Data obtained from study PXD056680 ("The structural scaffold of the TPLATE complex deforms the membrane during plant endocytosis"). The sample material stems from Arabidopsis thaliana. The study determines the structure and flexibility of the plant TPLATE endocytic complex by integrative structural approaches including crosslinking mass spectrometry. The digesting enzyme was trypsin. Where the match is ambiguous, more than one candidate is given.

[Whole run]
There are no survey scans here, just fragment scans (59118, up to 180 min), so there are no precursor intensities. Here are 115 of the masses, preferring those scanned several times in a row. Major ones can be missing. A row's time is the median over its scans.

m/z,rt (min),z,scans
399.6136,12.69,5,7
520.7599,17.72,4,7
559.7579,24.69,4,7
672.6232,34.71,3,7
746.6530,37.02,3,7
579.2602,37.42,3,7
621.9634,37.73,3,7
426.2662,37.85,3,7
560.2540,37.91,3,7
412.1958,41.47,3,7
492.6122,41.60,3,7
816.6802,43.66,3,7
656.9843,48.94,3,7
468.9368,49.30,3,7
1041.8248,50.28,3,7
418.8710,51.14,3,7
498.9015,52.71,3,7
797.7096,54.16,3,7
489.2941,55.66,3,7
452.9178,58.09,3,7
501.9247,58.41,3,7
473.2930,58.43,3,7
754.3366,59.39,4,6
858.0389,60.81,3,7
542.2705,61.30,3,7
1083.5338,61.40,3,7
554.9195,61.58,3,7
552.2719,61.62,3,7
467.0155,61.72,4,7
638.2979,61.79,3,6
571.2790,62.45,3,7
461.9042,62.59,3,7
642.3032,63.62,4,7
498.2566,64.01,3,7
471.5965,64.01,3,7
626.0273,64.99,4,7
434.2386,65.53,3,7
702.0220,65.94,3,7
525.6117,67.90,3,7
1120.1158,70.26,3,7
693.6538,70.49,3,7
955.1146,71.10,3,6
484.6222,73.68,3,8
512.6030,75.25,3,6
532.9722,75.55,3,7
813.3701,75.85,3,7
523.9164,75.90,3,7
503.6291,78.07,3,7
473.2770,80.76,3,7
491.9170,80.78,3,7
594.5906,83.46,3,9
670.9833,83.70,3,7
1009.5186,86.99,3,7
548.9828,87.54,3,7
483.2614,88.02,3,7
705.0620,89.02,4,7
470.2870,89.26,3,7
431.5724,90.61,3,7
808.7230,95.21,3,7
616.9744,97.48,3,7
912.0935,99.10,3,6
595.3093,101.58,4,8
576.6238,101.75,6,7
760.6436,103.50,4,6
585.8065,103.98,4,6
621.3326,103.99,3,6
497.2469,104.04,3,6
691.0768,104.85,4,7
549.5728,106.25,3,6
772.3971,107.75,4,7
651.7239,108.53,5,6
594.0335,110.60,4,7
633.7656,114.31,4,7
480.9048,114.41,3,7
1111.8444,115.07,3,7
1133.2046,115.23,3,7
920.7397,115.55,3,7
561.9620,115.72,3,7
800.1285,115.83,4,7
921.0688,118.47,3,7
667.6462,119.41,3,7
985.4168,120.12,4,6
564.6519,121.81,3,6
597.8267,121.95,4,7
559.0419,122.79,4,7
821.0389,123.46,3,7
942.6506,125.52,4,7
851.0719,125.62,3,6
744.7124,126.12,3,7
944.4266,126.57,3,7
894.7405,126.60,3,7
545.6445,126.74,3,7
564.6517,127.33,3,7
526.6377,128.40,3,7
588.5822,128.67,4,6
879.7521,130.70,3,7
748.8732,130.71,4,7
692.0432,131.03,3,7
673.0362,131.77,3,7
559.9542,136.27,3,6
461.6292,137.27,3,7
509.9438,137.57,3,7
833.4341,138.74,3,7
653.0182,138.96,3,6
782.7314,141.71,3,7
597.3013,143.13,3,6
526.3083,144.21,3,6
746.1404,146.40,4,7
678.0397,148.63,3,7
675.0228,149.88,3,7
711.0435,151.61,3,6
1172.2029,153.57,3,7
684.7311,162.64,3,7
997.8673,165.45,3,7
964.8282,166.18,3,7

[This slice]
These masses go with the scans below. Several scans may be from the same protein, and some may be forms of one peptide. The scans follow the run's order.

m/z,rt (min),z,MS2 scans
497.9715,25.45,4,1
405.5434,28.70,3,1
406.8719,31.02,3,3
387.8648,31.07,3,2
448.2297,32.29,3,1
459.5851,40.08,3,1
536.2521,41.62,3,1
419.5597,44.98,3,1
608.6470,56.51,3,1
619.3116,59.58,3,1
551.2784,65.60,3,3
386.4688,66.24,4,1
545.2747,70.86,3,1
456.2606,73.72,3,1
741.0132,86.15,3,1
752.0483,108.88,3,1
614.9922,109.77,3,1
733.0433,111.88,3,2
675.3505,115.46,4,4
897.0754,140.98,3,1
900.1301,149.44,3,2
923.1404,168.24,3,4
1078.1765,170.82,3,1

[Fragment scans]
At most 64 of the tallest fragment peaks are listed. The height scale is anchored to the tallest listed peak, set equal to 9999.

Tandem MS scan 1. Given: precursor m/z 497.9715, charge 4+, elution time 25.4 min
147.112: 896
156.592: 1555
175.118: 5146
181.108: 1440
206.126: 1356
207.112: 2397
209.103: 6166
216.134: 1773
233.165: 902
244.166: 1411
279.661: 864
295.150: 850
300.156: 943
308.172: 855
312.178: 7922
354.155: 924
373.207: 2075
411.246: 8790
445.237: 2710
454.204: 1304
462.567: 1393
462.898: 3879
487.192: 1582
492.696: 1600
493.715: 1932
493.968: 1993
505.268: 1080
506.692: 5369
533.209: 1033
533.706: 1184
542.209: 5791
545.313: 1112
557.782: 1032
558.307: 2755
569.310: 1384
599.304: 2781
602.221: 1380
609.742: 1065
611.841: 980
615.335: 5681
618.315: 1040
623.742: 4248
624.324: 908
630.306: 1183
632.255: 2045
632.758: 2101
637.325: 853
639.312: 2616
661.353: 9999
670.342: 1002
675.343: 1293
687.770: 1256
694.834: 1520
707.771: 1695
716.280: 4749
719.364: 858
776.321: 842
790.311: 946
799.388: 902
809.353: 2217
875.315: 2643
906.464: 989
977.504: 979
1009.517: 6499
Annotated peaks: 156.59 y2^2; 175.12 y1; 181.11 a2; 206.13 y3^2; 209.10 b2; 279.66 y4^2; 295.15 y2-NH3; 308.17 y5^2; 312.18 y2; 354.16 b3-H2O; 411.25 y3; 487.19 b4; 493.72 precursor-NH3^4; 493.97 precursor-NH3^4 isotope; 506.69 b9^2; 533.21 b10-H2O^2; 533.71 b10-H2O^2 isotope; 542.21 b10^2; 557.78 y9^2; 602.22 b5; 615.34 y5; 623.74 b11^2; 687.77 b12^2; 707.77 b13-NH3^2; 716.28 b13^2; 809.35 y14^2; 875.32 b8; 906.46 y7
Putative peptide: HAYDDGTDHAYQGFVHR - 99%
From: Probable RNA helicase SDE3 (SDE3, Q8GYD9)

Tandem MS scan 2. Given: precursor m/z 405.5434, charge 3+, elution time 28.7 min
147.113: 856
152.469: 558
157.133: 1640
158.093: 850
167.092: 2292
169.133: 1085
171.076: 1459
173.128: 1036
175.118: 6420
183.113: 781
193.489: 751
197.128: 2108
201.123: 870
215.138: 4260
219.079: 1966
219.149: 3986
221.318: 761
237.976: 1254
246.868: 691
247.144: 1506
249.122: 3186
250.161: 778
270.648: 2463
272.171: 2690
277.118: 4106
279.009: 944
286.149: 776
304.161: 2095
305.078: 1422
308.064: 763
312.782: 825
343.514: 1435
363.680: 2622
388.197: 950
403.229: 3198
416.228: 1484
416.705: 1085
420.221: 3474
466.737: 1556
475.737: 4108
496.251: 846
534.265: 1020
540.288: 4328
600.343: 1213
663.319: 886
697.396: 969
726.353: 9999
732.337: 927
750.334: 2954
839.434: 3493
Annotated peaks: 158.09 y1-NH3; 175.12 y1; 219.15 a2; 247.14 b2; 249.12 internal-FE-CO; 270.65 y4^2; 277.12 internal-FE; 286.15 y2-H2O; 304.16 y2; 363.68 y6^2; 403.23 y3; 420.22 y7^2; 475.74 y8-H2O^2; 540.29 y4; 726.35 y6; 839.43 y7
Putative peptide: VFEIGEHVER - 99%
From: UPF0725 protein At1g23970 (At1g23970, Q94A88) (or a close relative)

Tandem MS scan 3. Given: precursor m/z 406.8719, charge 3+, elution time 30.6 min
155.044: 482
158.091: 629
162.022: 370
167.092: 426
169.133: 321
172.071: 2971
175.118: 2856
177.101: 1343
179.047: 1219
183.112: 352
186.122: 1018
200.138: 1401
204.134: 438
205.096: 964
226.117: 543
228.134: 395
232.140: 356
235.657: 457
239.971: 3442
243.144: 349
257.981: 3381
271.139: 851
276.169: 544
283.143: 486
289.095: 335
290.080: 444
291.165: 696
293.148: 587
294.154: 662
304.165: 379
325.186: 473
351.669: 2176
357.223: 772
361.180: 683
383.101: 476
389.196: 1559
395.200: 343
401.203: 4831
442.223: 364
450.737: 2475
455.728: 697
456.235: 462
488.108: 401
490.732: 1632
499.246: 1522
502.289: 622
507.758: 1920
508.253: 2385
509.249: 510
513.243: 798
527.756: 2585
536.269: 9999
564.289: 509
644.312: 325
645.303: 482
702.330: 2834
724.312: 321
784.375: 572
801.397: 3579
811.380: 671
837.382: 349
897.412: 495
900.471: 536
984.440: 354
Annotated peaks: 158.09 y1-NH3; 172.07 internal-GN; 175.12 y1; 177.10 a2; 205.10 b2; 271.14 internal-GNV; 294.15 internal-VH(cam); 304.17 y2; 351.67 y5^2; 361.18 y3; 401.20 y6^2; 442.22 y7-NH3^2; 450.74 y7^2; 499.25 y8-NH3^2; 507.76 y8^2; 508.25 y4; 527.76 y9-NH3^2; 536.27 y9^2; 702.33 y5; 784.38 y6-NH3; 801.40 y6; 900.47 y7
Putative peptide: FGNVVH(cam)FGER - 75%
From: Biotin carboxylase, chloroplastic (CAC2, O04983), if the peptide is right

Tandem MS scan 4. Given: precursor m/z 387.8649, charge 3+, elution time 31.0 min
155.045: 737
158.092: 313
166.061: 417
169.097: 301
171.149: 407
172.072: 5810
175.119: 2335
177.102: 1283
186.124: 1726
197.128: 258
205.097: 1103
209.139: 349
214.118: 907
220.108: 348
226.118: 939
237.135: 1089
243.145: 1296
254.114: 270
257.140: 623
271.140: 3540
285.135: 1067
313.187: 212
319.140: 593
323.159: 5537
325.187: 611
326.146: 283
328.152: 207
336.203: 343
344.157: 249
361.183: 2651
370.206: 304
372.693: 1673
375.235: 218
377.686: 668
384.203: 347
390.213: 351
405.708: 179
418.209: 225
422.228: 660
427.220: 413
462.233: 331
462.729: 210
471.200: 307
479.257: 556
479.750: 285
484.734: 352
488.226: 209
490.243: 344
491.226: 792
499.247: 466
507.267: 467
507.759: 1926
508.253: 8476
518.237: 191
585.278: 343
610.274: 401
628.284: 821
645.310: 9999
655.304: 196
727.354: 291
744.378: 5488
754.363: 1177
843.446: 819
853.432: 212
Annotated peaks: 158.09 y1-NH3; 172.07 internal-GN; 175.12 y1; 177.10 a2; 186.12 internal-NV-CO; 205.10 b2; 209.14 internal-VH-CO; 214.12 internal-NV; 237.14 internal-VH; 257.14 internal-HF-CO; 271.14 internal-GNV; 285.14 internal-HF; 313.19 internal-NVV; 319.14 b3; 323.16 y5^2; 336.20 internal-VVH; 344.16 y3-NH3; 361.18 y3; 370.21 internal-GNVV; 372.69 y6^2; 384.20 internal-VHF; 390.21 a4; 418.21 b4; 422.23 y7^2; 471.20 internal-HFGE; 490.24 y4-H2O; 491.23 y4-NH3; 499.25 y9-NH3^2; 507.76 y9^2; 508.25 y4; 628.28 y5-NH3; 645.31 y5; 727.35 y6-NH3; 744.38 y6; 843.45 y7
Putative peptide: FGNVVHFGER - 99%
From: Biotin carboxylase, chloroplastic (CAC2, O04983)

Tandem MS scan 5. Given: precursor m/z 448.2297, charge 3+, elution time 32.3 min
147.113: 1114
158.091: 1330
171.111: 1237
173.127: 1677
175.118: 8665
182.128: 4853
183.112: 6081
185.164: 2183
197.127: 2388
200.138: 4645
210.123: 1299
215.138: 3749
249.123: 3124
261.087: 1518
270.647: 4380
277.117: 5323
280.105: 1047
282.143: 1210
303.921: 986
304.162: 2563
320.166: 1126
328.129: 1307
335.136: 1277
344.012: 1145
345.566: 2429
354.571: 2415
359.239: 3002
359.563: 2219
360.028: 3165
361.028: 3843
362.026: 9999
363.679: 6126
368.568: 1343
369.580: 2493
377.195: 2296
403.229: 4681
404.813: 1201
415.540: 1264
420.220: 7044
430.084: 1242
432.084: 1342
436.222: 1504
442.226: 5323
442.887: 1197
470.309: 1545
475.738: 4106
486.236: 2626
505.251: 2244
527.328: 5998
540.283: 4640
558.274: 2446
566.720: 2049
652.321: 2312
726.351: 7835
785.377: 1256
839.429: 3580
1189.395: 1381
Compared with scan 2, this peptide measures about 128.06 Da heavier. Shared peaks include scan 2's y2, y3, y4, y4^2, y6, y6^2, y7 and y7^2.
Annotated peaks: 158.09 y1-NH3; 171.11 internal-IG; 175.12 y1; 200.14 a2; 210.12 b2-H2O; 249.12 internal-FE-CO; 270.65 y4^2; 277.12 internal-FE; 304.16 y2; 363.68 y6^2; 403.23 y3; 420.22 y7^2; 442.23 precursor-H2O^3; 475.74 y8-H2O^2; 486.24 b4-H2O; 540.28 y4; 558.27 y9^2; 726.35 y6; 785.38 b7-H2O; 839.43 y7
Putative peptide: QVFEIGEHVER - 99%
From: UPF0725 protein At1g23970 (At1g23970, Q94A88)

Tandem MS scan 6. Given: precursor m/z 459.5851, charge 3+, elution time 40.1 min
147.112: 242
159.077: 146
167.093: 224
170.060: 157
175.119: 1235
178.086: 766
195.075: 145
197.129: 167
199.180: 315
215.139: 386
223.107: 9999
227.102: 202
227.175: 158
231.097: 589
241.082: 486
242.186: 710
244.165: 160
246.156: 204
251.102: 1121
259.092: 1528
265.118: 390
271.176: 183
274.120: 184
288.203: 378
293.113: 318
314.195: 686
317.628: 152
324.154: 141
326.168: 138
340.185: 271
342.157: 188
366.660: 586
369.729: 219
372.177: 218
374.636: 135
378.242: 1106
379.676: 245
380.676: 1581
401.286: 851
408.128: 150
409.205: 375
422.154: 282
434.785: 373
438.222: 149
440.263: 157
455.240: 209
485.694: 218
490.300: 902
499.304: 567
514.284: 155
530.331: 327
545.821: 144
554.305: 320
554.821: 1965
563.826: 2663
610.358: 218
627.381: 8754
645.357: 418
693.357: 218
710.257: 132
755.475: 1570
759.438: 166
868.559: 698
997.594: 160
Annotated peaks: 175.12 y1; 199.18 internal-II-CO; 223.11 a2; 227.10 internal-PE; 227.18 internal-II; 231.10 internal-EE-CO; 241.08 internal-EE-H2O; 242.19 internal-IK; 251.10 b2; 259.09 internal-EE; 265.12 internal-YE-CO; 271.18 y2-NH3; 288.20 y2; 293.11 internal-YE; 314.20 y5^2; 340.19 internal-PEI; 369.73 y6-NH3^2; 372.18 internal-EEI; 378.24 y6^2; 401.29 y3; 422.15 internal-YEE; 434.79 y7^2; 490.30 y8-H2O^2; 499.30 y8^2; 530.33 y4; 554.82 y9-H2O^2; 563.83 y9^2; 610.36 y5-NH3; 627.38 y5; 645.36 y10^2; 755.48 y6; 868.56 y7; 997.59 y8
Putative peptide: SYEEIKPEIIR - 99%
From: Probable RNA helicase SDE3 (SDE3, Q8GYD9)

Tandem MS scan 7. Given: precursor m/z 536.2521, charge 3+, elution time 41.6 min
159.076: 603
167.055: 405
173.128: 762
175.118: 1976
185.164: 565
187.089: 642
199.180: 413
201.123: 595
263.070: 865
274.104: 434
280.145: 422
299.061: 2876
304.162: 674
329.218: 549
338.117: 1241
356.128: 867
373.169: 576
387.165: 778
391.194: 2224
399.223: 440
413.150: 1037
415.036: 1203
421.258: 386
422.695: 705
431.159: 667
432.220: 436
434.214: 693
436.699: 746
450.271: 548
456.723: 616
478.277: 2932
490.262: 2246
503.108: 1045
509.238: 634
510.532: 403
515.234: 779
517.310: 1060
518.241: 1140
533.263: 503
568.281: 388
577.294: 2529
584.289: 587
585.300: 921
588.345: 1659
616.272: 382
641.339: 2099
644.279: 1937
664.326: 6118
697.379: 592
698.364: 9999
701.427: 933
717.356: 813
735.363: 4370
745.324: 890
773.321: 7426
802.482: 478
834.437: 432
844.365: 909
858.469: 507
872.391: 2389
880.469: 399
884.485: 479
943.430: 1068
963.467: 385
Annotated peaks: 159.08 internal-AS; 175.12 y1; 280.15 y5-H2O^2; 304.16 y2; 387.17 b6^2; 391.19 y3; 431.16 internal-DWE; 436.70 b7^2; 490.26 y4; 515.23 b4; 577.29 y5; 644.28 b5; 664.33 y6; 717.36 y7-H2O; 735.36 y7; 745.32 a6; 773.32 b6; 834.44 y8; 872.39 b7; 943.43 b8; 963.47 y9
Putative peptide: GRDWEEVASSVSER - 99%
From: UMP kinase (At3g10030, Q94JR1)

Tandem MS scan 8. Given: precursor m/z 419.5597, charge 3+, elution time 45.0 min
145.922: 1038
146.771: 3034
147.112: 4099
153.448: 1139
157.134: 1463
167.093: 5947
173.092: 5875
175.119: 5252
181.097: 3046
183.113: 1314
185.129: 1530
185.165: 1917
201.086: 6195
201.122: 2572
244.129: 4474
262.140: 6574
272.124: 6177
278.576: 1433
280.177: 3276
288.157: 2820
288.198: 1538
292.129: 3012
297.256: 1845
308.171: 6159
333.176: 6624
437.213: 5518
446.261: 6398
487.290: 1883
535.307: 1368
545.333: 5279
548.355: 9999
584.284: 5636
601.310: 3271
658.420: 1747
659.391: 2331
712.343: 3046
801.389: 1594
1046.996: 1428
Annotated peaks: 147.11 y1; 157.13 internal-LA-CO; 167.09 y3^2; 185.13 internal-LA; 244.13 y2-H2O; 262.14 y2; 280.18 a2; 308.17 b2; 333.18 y3; 437.21 b3; 446.26 y4; 545.33 y5; 584.28 b4; 712.34 b5
Putative peptide: H(cam)IEFQVLADK - 60% / (cam)-HIEFQVLADK - 15%
From: Biotin carboxylase, chloroplastic (CAC2, O04983), if the peptide is right

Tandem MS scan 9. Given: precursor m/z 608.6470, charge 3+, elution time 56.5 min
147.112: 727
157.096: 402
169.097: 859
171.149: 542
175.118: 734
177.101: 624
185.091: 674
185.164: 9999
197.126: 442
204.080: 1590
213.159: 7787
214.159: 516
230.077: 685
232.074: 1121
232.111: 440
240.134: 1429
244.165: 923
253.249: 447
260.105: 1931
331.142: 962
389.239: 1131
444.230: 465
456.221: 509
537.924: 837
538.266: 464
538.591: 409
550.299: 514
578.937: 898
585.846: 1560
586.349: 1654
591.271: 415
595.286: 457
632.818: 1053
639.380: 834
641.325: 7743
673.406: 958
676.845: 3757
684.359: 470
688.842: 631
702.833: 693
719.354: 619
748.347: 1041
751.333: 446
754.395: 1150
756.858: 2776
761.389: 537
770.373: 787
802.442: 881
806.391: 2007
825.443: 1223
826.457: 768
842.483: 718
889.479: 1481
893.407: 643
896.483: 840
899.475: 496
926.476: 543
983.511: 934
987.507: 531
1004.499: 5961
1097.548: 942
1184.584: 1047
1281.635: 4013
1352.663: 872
Annotated peaks: 147.11 y1; 157.10 internal-PS-CO; 169.10 internal-AP; 185.09 internal-PS; 185.16 a2; 204.08 internal-C(cam)A-CO; 213.16 b2; 232.07 internal-C(cam)A; 232.11 internal-VC(cam)-CO; 260.11 internal-VC(cam); 331.14 internal-VC(cam)A; 389.24 y3; 632.82 y12-NH3^2; 639.38 y5; 641.33 y12^2; 676.85 y13^2; 748.35 y14-NH3^2; 754.40 y6; 756.86 y14^2; 806.39 y15^2; 825.44 y7; 896.48 y8; 983.51 y9; 1097.55 y10; 1184.58 y11; 1281.64 y12; 1352.66 y13
Putative peptide: VLVC(cam)APSNSAADHILEK - 99%
From: Probable RNA helicase SDE3 (SDE3, Q8GYD9)

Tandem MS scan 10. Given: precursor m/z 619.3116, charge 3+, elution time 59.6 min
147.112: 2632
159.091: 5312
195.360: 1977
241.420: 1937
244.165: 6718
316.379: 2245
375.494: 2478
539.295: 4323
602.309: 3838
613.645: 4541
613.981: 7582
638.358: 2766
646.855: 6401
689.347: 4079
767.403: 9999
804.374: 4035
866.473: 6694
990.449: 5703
Annotated peaks: 147.11 y1; 159.09 W immonium; 244.17 y2; 539.30 b5; 638.36 b6; 689.35 y7; 767.40 b7; 804.37 y8; 866.47 b8; 990.45 y9
Putative peptide: ARPDVVEVWDATSADPK - 99%
From: Proline-rich spliceosome-associated (PSP) family protein (At4g21660, A0A1P8B4Y6)

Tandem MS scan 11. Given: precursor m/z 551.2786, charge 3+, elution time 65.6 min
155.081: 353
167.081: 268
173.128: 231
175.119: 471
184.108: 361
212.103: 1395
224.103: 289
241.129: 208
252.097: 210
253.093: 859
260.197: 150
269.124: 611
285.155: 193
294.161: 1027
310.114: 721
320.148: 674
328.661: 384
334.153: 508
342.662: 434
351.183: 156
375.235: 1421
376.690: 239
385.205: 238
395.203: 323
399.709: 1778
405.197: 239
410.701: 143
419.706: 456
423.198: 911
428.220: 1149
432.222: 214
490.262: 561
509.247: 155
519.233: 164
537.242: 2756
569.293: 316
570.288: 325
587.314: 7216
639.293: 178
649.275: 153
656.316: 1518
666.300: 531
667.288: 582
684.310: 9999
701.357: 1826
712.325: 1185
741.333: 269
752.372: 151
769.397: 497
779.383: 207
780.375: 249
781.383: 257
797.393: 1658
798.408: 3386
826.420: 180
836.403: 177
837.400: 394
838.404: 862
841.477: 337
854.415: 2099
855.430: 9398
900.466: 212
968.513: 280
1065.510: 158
Annotated peaks: 155.08 internal-GP; 175.12 y1; 212.10 b4^2; 253.09 b2; 269.12 b5^2; 285.16 y5-H2O^2; 294.16 y5^2; 310.11 b3; 342.66 b6^2; 351.18 y6^2; 375.24 y3; 395.20 a4; 399.71 y7^2; 419.71 y8-NH3^2; 423.20 b4; 428.22 y8^2; 432.22 internal-GINF; 490.26 y4; 509.25 a5; 519.23 b5-H2O; 537.24 b5; 570.29 y5-NH3; 587.31 y5; 639.29 b12^2; 656.32 a6; 666.30 b6-H2O; 667.29 b6-NH3; 684.31 b6; 701.36 y6; 769.40 a7; 779.38 b7-H2O; 781.38 y7-NH3; 797.39 b7; 798.41 y7; 826.42 a8; 836.40 b8-H2O; 838.40 y8-NH3; 854.42 b8; 855.43 y8; 968.51 y9; 1065.51 b10
Putative peptide: DHGINFIGPNPDSIR - 99%
From: Biotin carboxylase, chloroplastic (CAC2, O04983)

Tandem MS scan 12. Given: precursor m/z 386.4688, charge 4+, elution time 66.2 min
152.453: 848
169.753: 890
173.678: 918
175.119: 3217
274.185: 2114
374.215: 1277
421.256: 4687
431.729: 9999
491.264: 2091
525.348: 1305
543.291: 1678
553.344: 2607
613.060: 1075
Annotated peaks: 175.12 y1; 274.19 y2; 374.22 b7^2; 421.26 y3; 431.73 b8^2; 525.35 a5; 553.34 b5
Putative peptide: RPSLVHGDFIFVR - 99%
From: Probable RNA helicase SDE3 (SDE3, Q8GYD9)

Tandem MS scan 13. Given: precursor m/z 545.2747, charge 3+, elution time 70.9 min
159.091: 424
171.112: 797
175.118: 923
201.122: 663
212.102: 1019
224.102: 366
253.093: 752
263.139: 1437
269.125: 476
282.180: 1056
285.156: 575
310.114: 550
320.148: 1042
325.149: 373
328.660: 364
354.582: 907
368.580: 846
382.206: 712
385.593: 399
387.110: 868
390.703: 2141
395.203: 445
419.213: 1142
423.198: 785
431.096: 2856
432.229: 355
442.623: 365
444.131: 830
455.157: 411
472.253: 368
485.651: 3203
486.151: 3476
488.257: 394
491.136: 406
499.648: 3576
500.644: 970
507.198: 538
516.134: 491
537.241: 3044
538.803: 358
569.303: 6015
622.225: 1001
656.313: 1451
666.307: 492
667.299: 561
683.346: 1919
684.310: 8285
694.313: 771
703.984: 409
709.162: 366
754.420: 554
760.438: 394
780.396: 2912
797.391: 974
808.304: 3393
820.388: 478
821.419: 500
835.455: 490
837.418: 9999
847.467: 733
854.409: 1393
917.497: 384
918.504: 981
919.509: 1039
Relative to scan 11, the neutral mass is about 18.01 Da lighter. Shared peaks include that scan's b4, b4^2, b5, b5^2, b6, b7, b8 and y1. Shifted by that mass, divided by the ion's charge: scan 11's y4 to 472.25, y5 to 569.30, y5^2 to 285.16, y6 to 683.35, y7 to 780.40.
Annotated peaks: 171.11 internal-GI; 175.12 y1; 201.12 internal-SI; 212.10 b4^2; 253.09 b2; 269.13 b5^2; 285.16 y5^2; 310.11 b3; 382.21 internal-IGPN; 390.70 y7^2; 395.20 a4; 419.21 y8^2; 423.20 b4; 472.25 y4; 537.24 b5; 569.30 y5; 656.31 a6; 683.35 y6; 684.31 b6; 780.40 y7; 797.39 b7; 820.39 y8-NH3; 837.42 y8; 854.41 b8
Putative peptide: DHGINFIGPNPD(-h2o)SIR - 60% / DHGINFIGPNPDS(-h2o)IR - 25%
From: Biotin carboxylase, chloroplastic (CAC2, O04983)

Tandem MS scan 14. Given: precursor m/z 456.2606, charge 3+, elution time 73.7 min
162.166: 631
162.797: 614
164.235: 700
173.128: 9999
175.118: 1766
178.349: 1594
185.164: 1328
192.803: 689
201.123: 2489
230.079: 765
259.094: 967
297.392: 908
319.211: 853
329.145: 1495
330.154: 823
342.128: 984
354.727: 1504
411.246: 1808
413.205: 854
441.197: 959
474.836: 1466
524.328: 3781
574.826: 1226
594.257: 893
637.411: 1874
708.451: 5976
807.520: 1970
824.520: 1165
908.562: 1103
Annotated peaks: 173.13 a2; 175.12 y1; 201.12 b2; 259.09 internal-EE; 319.21 y5^2; 354.73 y6^2; 411.25 y3; 441.20 b4-H2O; 524.33 y4; 574.83 y10-H2O^2; 637.41 y5; 708.45 y6; 807.52 y7; 908.56 y8
Putative peptide: SLEETVAILHVR - 99%
From: hypothetical protein (AT9943_LOCUS9383, A0A7G2EKA0)

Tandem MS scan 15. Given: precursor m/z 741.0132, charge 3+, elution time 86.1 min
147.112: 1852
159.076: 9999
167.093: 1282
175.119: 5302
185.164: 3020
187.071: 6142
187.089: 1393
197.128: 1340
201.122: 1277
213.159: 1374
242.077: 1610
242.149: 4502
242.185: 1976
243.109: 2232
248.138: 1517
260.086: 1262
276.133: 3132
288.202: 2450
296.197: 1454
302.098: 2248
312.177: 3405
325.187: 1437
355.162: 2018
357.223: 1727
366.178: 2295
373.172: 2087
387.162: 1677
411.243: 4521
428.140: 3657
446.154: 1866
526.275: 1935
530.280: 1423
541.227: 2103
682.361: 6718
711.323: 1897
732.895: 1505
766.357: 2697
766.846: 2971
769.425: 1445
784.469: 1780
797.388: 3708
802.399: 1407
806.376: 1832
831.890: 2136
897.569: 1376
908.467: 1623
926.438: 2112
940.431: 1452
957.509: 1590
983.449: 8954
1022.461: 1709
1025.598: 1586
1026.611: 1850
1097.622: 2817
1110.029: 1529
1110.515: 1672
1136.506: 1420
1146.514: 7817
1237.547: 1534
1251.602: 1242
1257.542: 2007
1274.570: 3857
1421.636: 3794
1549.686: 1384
Annotated peaks: 159.08 a2; 175.12 y1; 187.07 b2; 201.12 internal-SI; 242.08 internal-DGS-H2O; 242.15 internal-IQ; 248.14 internal-QF-CO; 260.09 internal-DGS; 276.13 internal-QF; 302.10 b3; 312.18 y2; 373.17 internal-DGSI; 411.24 y3; 428.14 b5-H2O; 446.15 b5; 526.28 y4; 541.23 b6-H2O; 682.36 y6; 711.32 y12^2; 766.85 y13-NH3^2; 797.39 y7; 831.89 y14^2; 926.44 y8; 983.45 y9; 1146.51 y10; 1257.54 y11-NH3; 1274.57 y11; 1421.64 y12; 1549.69 y13
Putative peptide: DADGSIIQFQYGEDGVDVHR - 99%
From: DNA-directed RNA polymerase I subunit 1 (NRPA1, Q9SVY0)

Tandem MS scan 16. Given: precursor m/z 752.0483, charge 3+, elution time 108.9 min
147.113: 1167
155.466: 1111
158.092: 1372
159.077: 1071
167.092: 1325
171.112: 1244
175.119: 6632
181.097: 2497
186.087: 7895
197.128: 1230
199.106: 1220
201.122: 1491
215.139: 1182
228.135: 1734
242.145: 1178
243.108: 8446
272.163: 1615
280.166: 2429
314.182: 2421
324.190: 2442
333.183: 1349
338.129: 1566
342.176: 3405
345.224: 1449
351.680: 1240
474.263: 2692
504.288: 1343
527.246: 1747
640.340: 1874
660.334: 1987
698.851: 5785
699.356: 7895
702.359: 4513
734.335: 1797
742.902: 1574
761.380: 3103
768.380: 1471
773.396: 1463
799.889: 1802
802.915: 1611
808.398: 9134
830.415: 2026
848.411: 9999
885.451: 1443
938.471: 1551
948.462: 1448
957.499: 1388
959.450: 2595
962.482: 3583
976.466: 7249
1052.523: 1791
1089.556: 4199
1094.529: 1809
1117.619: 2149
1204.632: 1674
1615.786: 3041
Annotated peaks: 158.09 a2; 171.11 internal-GL; 175.12 y1; 181.10 internal-PT-H2O; 186.09 b2; 197.13 internal-VP; 199.11 internal-PT; 201.12 internal-TV; 228.14 internal-AGV; 243.11 b3; 314.18 a4; 342.18 b4; 345.22 y3; 474.26 y4; 527.25 internal-PGSDGL; 660.33 y5; 761.38 y6; 799.89 y15-NH3^2; 808.40 y15^2; 848.41 y7; 948.46 y18-NH3^2; 959.45 y8-NH3; 976.47 y8; 1089.56 y9; 1615.79 y15
Putative peptide: NAGVPTVPGSDGLLQSTE(cam)EAVR - 70% / NAGVPTVPGSDGLLQSTEE(cam)AVR - 5%
From: Biotin carboxylase, chloroplastic (CAC2, O04983), if the peptide is right

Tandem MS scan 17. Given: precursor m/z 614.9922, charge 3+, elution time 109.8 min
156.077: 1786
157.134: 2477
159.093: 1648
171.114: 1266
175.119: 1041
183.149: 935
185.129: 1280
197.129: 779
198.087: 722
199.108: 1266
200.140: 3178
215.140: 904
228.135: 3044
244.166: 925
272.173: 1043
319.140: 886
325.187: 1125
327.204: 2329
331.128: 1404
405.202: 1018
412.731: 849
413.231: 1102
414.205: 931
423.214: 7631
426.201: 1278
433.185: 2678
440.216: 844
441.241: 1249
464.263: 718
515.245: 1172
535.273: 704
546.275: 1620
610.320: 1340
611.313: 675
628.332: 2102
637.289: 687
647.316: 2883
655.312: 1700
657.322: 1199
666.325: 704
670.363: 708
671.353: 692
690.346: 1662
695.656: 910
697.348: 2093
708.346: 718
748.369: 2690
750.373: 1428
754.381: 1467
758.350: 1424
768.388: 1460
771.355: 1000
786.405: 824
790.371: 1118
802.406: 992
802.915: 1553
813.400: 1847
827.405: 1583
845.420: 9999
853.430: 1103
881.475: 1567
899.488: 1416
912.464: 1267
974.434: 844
Annotated peaks: 156.08 y1; 157.13 a2; 171.11 internal-PT-CO; 185.13 b2; 197.13 internal-VP; 199.11 internal-PT; 200.14 internal-LN-CO; 215.14 internal-TI; 228.14 internal-LN; 319.14 y2; 331.13 internal-NDT; 414.21 b4; 423.21 y7^2; 433.19 y3; 515.25 b5; 546.28 y4; 610.32 b6-H2O; 611.31 b6-NH3; 628.33 b6; 647.32 y5; 690.35 internal-PTTINY; 748.37 y6; 827.41 y7-H2O; 845.42 y7; 881.48 b9-H2O; 899.49 b9
Putative peptide: ALNDTIITGVPTTINYH - 99%
From: Biotin carboxylase, chloroplastic (CAC2, O04983)

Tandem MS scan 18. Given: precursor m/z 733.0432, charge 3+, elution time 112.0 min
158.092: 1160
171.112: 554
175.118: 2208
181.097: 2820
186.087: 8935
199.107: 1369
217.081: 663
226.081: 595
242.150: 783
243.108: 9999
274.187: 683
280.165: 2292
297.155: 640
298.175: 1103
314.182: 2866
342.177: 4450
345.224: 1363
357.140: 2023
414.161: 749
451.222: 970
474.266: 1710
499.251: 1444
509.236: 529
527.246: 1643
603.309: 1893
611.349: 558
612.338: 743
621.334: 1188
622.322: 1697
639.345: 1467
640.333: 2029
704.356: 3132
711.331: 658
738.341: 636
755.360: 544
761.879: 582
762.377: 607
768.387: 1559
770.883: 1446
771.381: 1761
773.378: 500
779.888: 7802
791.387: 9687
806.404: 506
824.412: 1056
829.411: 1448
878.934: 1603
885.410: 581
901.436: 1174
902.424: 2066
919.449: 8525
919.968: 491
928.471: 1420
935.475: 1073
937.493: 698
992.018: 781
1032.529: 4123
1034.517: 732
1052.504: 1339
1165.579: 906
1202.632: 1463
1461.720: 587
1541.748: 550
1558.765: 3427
Annotated peaks: 158.09 a2; 171.11 internal-GL; 175.12 y1; 181.10 internal-PT-H2O; 186.09 b2; 199.11 internal-PT; 226.08 b3-NH3; 242.15 internal-LQ; 243.11 b3; 274.19 y2; 280.17 internal-VPT-H2O; 298.18 internal-VPT; 314.18 a4; 342.18 b4; 345.22 y3; 357.14 internal-PGSD; 414.16 internal-PGSDG; 451.22 y8-H2O^2; 474.27 y4; 527.25 internal-PGSDGL; 603.31 y5; 611.35 a7; 621.33 b7-H2O; 622.32 b7-NH3; 639.35 b7; 704.36 y6; 770.88 y15-H2O^2; 771.38 y15-NH3^2; 773.38 y7-H2O; 779.89 y15^2; 791.39 y7; 901.44 y8-H2O; 902.42 y8-NH3; 919.45 y8; 928.47 y18^2; 1032.53 y9; 1052.50 b12; 1165.58 b13; 1202.63 y11; 1461.72 y14; 1541.75 y15-NH3; 1558.77 y15
Putative peptide: NAGVPTVPGSDGLLQSTEEAVR - 99%
From: Biotin carboxylase, chloroplastic (CAC2, O04983)

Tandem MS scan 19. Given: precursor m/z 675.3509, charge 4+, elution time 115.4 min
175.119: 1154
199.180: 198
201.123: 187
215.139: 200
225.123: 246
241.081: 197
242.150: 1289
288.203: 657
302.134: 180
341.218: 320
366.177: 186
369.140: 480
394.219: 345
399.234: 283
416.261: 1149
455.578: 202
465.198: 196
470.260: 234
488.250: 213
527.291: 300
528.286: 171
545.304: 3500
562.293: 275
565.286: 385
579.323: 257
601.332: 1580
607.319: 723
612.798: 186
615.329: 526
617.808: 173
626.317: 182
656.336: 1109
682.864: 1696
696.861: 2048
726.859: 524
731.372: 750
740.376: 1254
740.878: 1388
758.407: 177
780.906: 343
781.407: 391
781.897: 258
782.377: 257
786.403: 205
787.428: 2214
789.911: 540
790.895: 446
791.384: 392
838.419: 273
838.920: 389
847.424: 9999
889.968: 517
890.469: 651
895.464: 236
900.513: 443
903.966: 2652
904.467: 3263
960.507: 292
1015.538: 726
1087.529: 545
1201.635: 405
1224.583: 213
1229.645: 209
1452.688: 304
Annotated peaks: no assignments
Putative peptide: no confident match

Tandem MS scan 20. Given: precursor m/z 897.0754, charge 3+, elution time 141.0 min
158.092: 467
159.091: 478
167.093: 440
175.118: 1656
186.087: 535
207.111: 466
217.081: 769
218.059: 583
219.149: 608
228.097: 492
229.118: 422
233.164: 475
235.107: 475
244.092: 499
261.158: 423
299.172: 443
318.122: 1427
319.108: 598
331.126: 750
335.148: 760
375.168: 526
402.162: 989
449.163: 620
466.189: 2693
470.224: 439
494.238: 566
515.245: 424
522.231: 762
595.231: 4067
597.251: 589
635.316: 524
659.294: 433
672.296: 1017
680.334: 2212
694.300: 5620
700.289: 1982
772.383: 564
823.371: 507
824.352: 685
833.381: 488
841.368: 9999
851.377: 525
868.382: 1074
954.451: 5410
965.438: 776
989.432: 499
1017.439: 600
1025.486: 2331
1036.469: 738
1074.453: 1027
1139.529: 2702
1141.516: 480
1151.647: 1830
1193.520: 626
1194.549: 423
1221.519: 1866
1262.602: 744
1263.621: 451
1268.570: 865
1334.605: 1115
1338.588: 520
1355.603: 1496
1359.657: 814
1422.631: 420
Annotated peaks: 158.09 y1-NH3; 175.12 y1; 186.09 internal-NA; 217.08 internal-SE; 218.06 b2; 229.12 internal-VE; 233.16 internal-FL-CO; 244.09 internal-EN; 261.16 internal-FL; 299.17 internal-NAL; 318.12 y2-NH3; 319.11 b3; 331.13 internal-SEN; 335.15 y2; 375.17 internal-PGYG; 402.16 internal-SENA; 449.16 y3-NH3; 466.19 y3; 522.23 internal-PGYGF; 595.23 y4; 635.32 internal-PGYGFL; 672.30 a6; 694.30 y5; 700.29 b6; 841.37 y6; 868.38 b16^2; 954.45 y7; 1025.49 y8; 1074.45 b10; 1139.53 y9; 1193.52 a11; 1221.52 b11; 1268.57 y10; 1334.61 b12; 1338.59 y11-NH3; 1355.60 y11
Putative peptide: GC(cam)TMLHPGYGFLSENALFVEMC(cam)R - 99%
From: Biotin carboxylase, chloroplastic (CAC2, O04983)

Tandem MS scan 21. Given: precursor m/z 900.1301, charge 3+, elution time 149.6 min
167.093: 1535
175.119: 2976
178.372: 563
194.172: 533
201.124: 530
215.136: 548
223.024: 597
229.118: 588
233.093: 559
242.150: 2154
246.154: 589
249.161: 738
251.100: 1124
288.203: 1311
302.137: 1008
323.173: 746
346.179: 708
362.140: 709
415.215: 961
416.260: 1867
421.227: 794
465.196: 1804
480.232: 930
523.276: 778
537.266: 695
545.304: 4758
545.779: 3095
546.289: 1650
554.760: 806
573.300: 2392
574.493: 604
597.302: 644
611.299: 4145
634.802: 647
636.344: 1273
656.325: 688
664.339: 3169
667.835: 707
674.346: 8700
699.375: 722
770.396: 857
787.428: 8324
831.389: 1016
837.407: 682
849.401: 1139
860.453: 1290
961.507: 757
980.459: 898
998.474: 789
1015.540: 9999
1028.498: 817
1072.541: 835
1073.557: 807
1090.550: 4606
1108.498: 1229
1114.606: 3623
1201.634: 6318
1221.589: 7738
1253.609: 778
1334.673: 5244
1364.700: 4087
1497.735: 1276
Annotated peaks: 175.12 y1; 201.12 internal-VT; 229.12 internal-VE; 233.09 internal-YS-H2O; 242.15 b2; 251.10 internal-YS; 288.20 y2; 302.14 internal-SVD; 362.14 internal-TEM; 415.22 internal-SVDL; 416.26 y3; 465.20 internal-YSVD; 537.27 b9-NH3^2; 545.30 y4; 545.78 b9^2; 611.30 b10^2; 636.34 a5; 664.34 b5; 667.84 b11^2; 674.35 y5; 770.40 y6-NH3; 787.43 y6; 860.45 b7; 961.51 b8; 1015.54 y8; 1072.54 b9-H2O; 1090.55 b9; 1114.61 y9; 1201.63 y10; 1221.59 b10; 1334.67 b11; 1364.70 y11; 1497.74 b12
Putative peptide: IQVEH(cam)PVTEMIYSVDLIEEQIR - 60% / IQVE(cam)HPVTEMIYSVDLIEEQIR - 15%
From: Biotin carboxylase, chloroplastic (CAC2, O04983), if the peptide is right

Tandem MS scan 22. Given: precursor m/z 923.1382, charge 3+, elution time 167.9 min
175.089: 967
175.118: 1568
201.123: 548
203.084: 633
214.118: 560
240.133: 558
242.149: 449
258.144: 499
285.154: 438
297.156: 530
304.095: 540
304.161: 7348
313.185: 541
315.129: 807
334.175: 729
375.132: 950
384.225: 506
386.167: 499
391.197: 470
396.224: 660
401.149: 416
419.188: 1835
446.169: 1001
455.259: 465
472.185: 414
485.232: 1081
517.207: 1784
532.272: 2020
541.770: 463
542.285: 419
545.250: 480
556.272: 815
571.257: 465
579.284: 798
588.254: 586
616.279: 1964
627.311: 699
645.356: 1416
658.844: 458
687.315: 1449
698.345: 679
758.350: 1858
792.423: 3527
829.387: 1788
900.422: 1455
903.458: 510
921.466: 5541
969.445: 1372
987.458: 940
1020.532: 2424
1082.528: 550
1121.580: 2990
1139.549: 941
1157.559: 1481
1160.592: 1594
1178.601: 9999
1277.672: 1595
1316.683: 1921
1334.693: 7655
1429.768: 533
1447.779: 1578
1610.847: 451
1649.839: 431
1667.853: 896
Annotated peaks: 175.09 a2; 175.12 y1; 201.12 internal-SI; 203.08 b2; 214.12 internal-AAA; 240.13 internal-SIG-H2O; 242.15 internal-AAV; 258.14 internal-SIG; 285.15 internal-AAAA; 304.10 internal-MGD; 304.16 y2; 313.19 internal-AAVA; 315.13 internal-GDAA; 334.18 internal-IGY; 375.13 b4; 391.20 internal-GYIG; 419.19 y3; 446.17 b5; 517.21 b6; 532.27 y4; 616.28 b7; 645.36 y5; 658.84 y12-H2O^2; 687.32 b8; 758.35 b9; 792.42 y6; 829.39 b10; 900.42 b11; 903.46 y7-H2O; 921.47 y7; 969.45 b12-H2O; 987.46 b12; 1020.53 y8; 1082.53 b13-H2O; 1121.58 y9; 1139.55 b14-H2O; 1157.56 b14; 1160.59 y10-H2O; 1178.60 y10; 1277.67 y11; 1316.68 y12-H2O; 1334.69 y12; 1429.77 y13-H2O; 1447.78 y13; 1610.85 y14; 1649.84 y15-H2O; 1667.85 y15
Putative peptide: AMGDAAVAAAASIGYIGVGTVEFLLDER - 99%
From: Biotin carboxylase, chloroplastic (CAC2, O04983)

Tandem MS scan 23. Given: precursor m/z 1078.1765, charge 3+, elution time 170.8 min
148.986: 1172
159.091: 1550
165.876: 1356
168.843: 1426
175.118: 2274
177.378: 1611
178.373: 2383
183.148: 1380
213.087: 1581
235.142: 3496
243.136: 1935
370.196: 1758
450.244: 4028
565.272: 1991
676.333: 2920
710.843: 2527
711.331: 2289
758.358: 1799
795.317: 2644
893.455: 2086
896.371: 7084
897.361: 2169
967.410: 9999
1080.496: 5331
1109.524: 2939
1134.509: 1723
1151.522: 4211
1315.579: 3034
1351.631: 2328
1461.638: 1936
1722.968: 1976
Annotated peaks: 175.12 y1; 235.14 a2; 450.24 y3; 565.27 y4; 795.32 y6; 896.37 y7; 967.41 y8; 1080.50 y9; 1134.51 y10-NH3; 1151.52 y10; 1461.64 y12
Putative peptide: YVPETLMHALSELESAFYALATDDDFQR - 90%
From: Tryptophan synthase beta chain 1, chloroplastic (TSB1, P14671)

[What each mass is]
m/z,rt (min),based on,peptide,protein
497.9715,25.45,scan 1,HAYDDGTDHAYQGFVHR,SDE3
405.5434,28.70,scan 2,VFEIGEHVER,At1g23970 (or a close relative)
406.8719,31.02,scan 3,FGNVVH(cam)FGER (uncertain),"CAC2, if the peptide is right"
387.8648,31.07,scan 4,FGNVVHFGER,CAC2
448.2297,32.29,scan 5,QVFEIGEHVER,At1g23970
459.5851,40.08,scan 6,SYEEIKPEIIR,SDE3
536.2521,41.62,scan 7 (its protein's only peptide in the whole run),GRDWEEVASSVSER,UMP kinase (Q94JR1) (rests on one peptide)
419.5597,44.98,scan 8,H(cam)IEFQVLADK (uncertain),"CAC2, if the peptide is right"
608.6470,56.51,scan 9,VLVC(cam)APSNSAADHILEK,SDE3
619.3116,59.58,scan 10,ARPDVVEVWDATSADPK,Proline-rich spliceosome-associated (PSP) family protein (A0A1P8B4Y6)
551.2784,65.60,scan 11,DHGINFIGPNPDSIR,CAC2
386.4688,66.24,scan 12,RPSLVHGDFIFVR,SDE3
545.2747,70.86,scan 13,DHGINFIGPNPD(-h2o)SIR (site uncertain),CAC2
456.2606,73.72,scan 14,SLEETVAILHVR,hypothetical protein (A0A7G2EKA0)
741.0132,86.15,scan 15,DADGSIIQFQYGEDGVDVHR,NRPA1
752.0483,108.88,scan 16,NAGVPTVPGSDGLLQSTE(cam)EAVR (uncertain),"CAC2, if the peptide is right"
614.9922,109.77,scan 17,ALNDTIITGVPTTINYH,CAC2
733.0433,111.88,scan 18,NAGVPTVPGSDGLLQSTEEAVR,CAC2
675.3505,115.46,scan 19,not assigned,-
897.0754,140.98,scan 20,GC(cam)TMLHPGYGFLSENALFVEMC(cam)R,CAC2
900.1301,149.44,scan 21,IQVEH(cam)PVTEMIYSVDLIEEQIR (uncertain),"CAC2, if the peptide is right"
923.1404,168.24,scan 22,AMGDAAVAAAASIGYIGVGTVEFLLDER,CAC2
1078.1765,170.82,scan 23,YVPETLMHALSELESAFYALATDDDFQR,TSB1

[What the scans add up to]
- Scans 1, 6, 9 and 12: 4 peptides of Probable RNA helicase SDE3 (SDE3, Q8GYD9). These scans cover residues 292-321, 447-463 and 486-496 of its 1002 residues.
- Scans 2 and 5: 2 peptides of UPF0725 protein At1g23970 (At1g23970, Q94A88). These scans cover residues 319-329 of its 378 residues. 1 of the peptides could also come from a close relative.
- Scans 4, 11, 13, 17, 18, 20 and 22: 6 peptides of Biotin carboxylase, chloroplastic (CAC2, O04983). These scans cover residues 146-183, 197-218, 290-299, 326-353 and 478-494 of its 537 residues. Scans 3, 8, 16 and 21 may belong here too.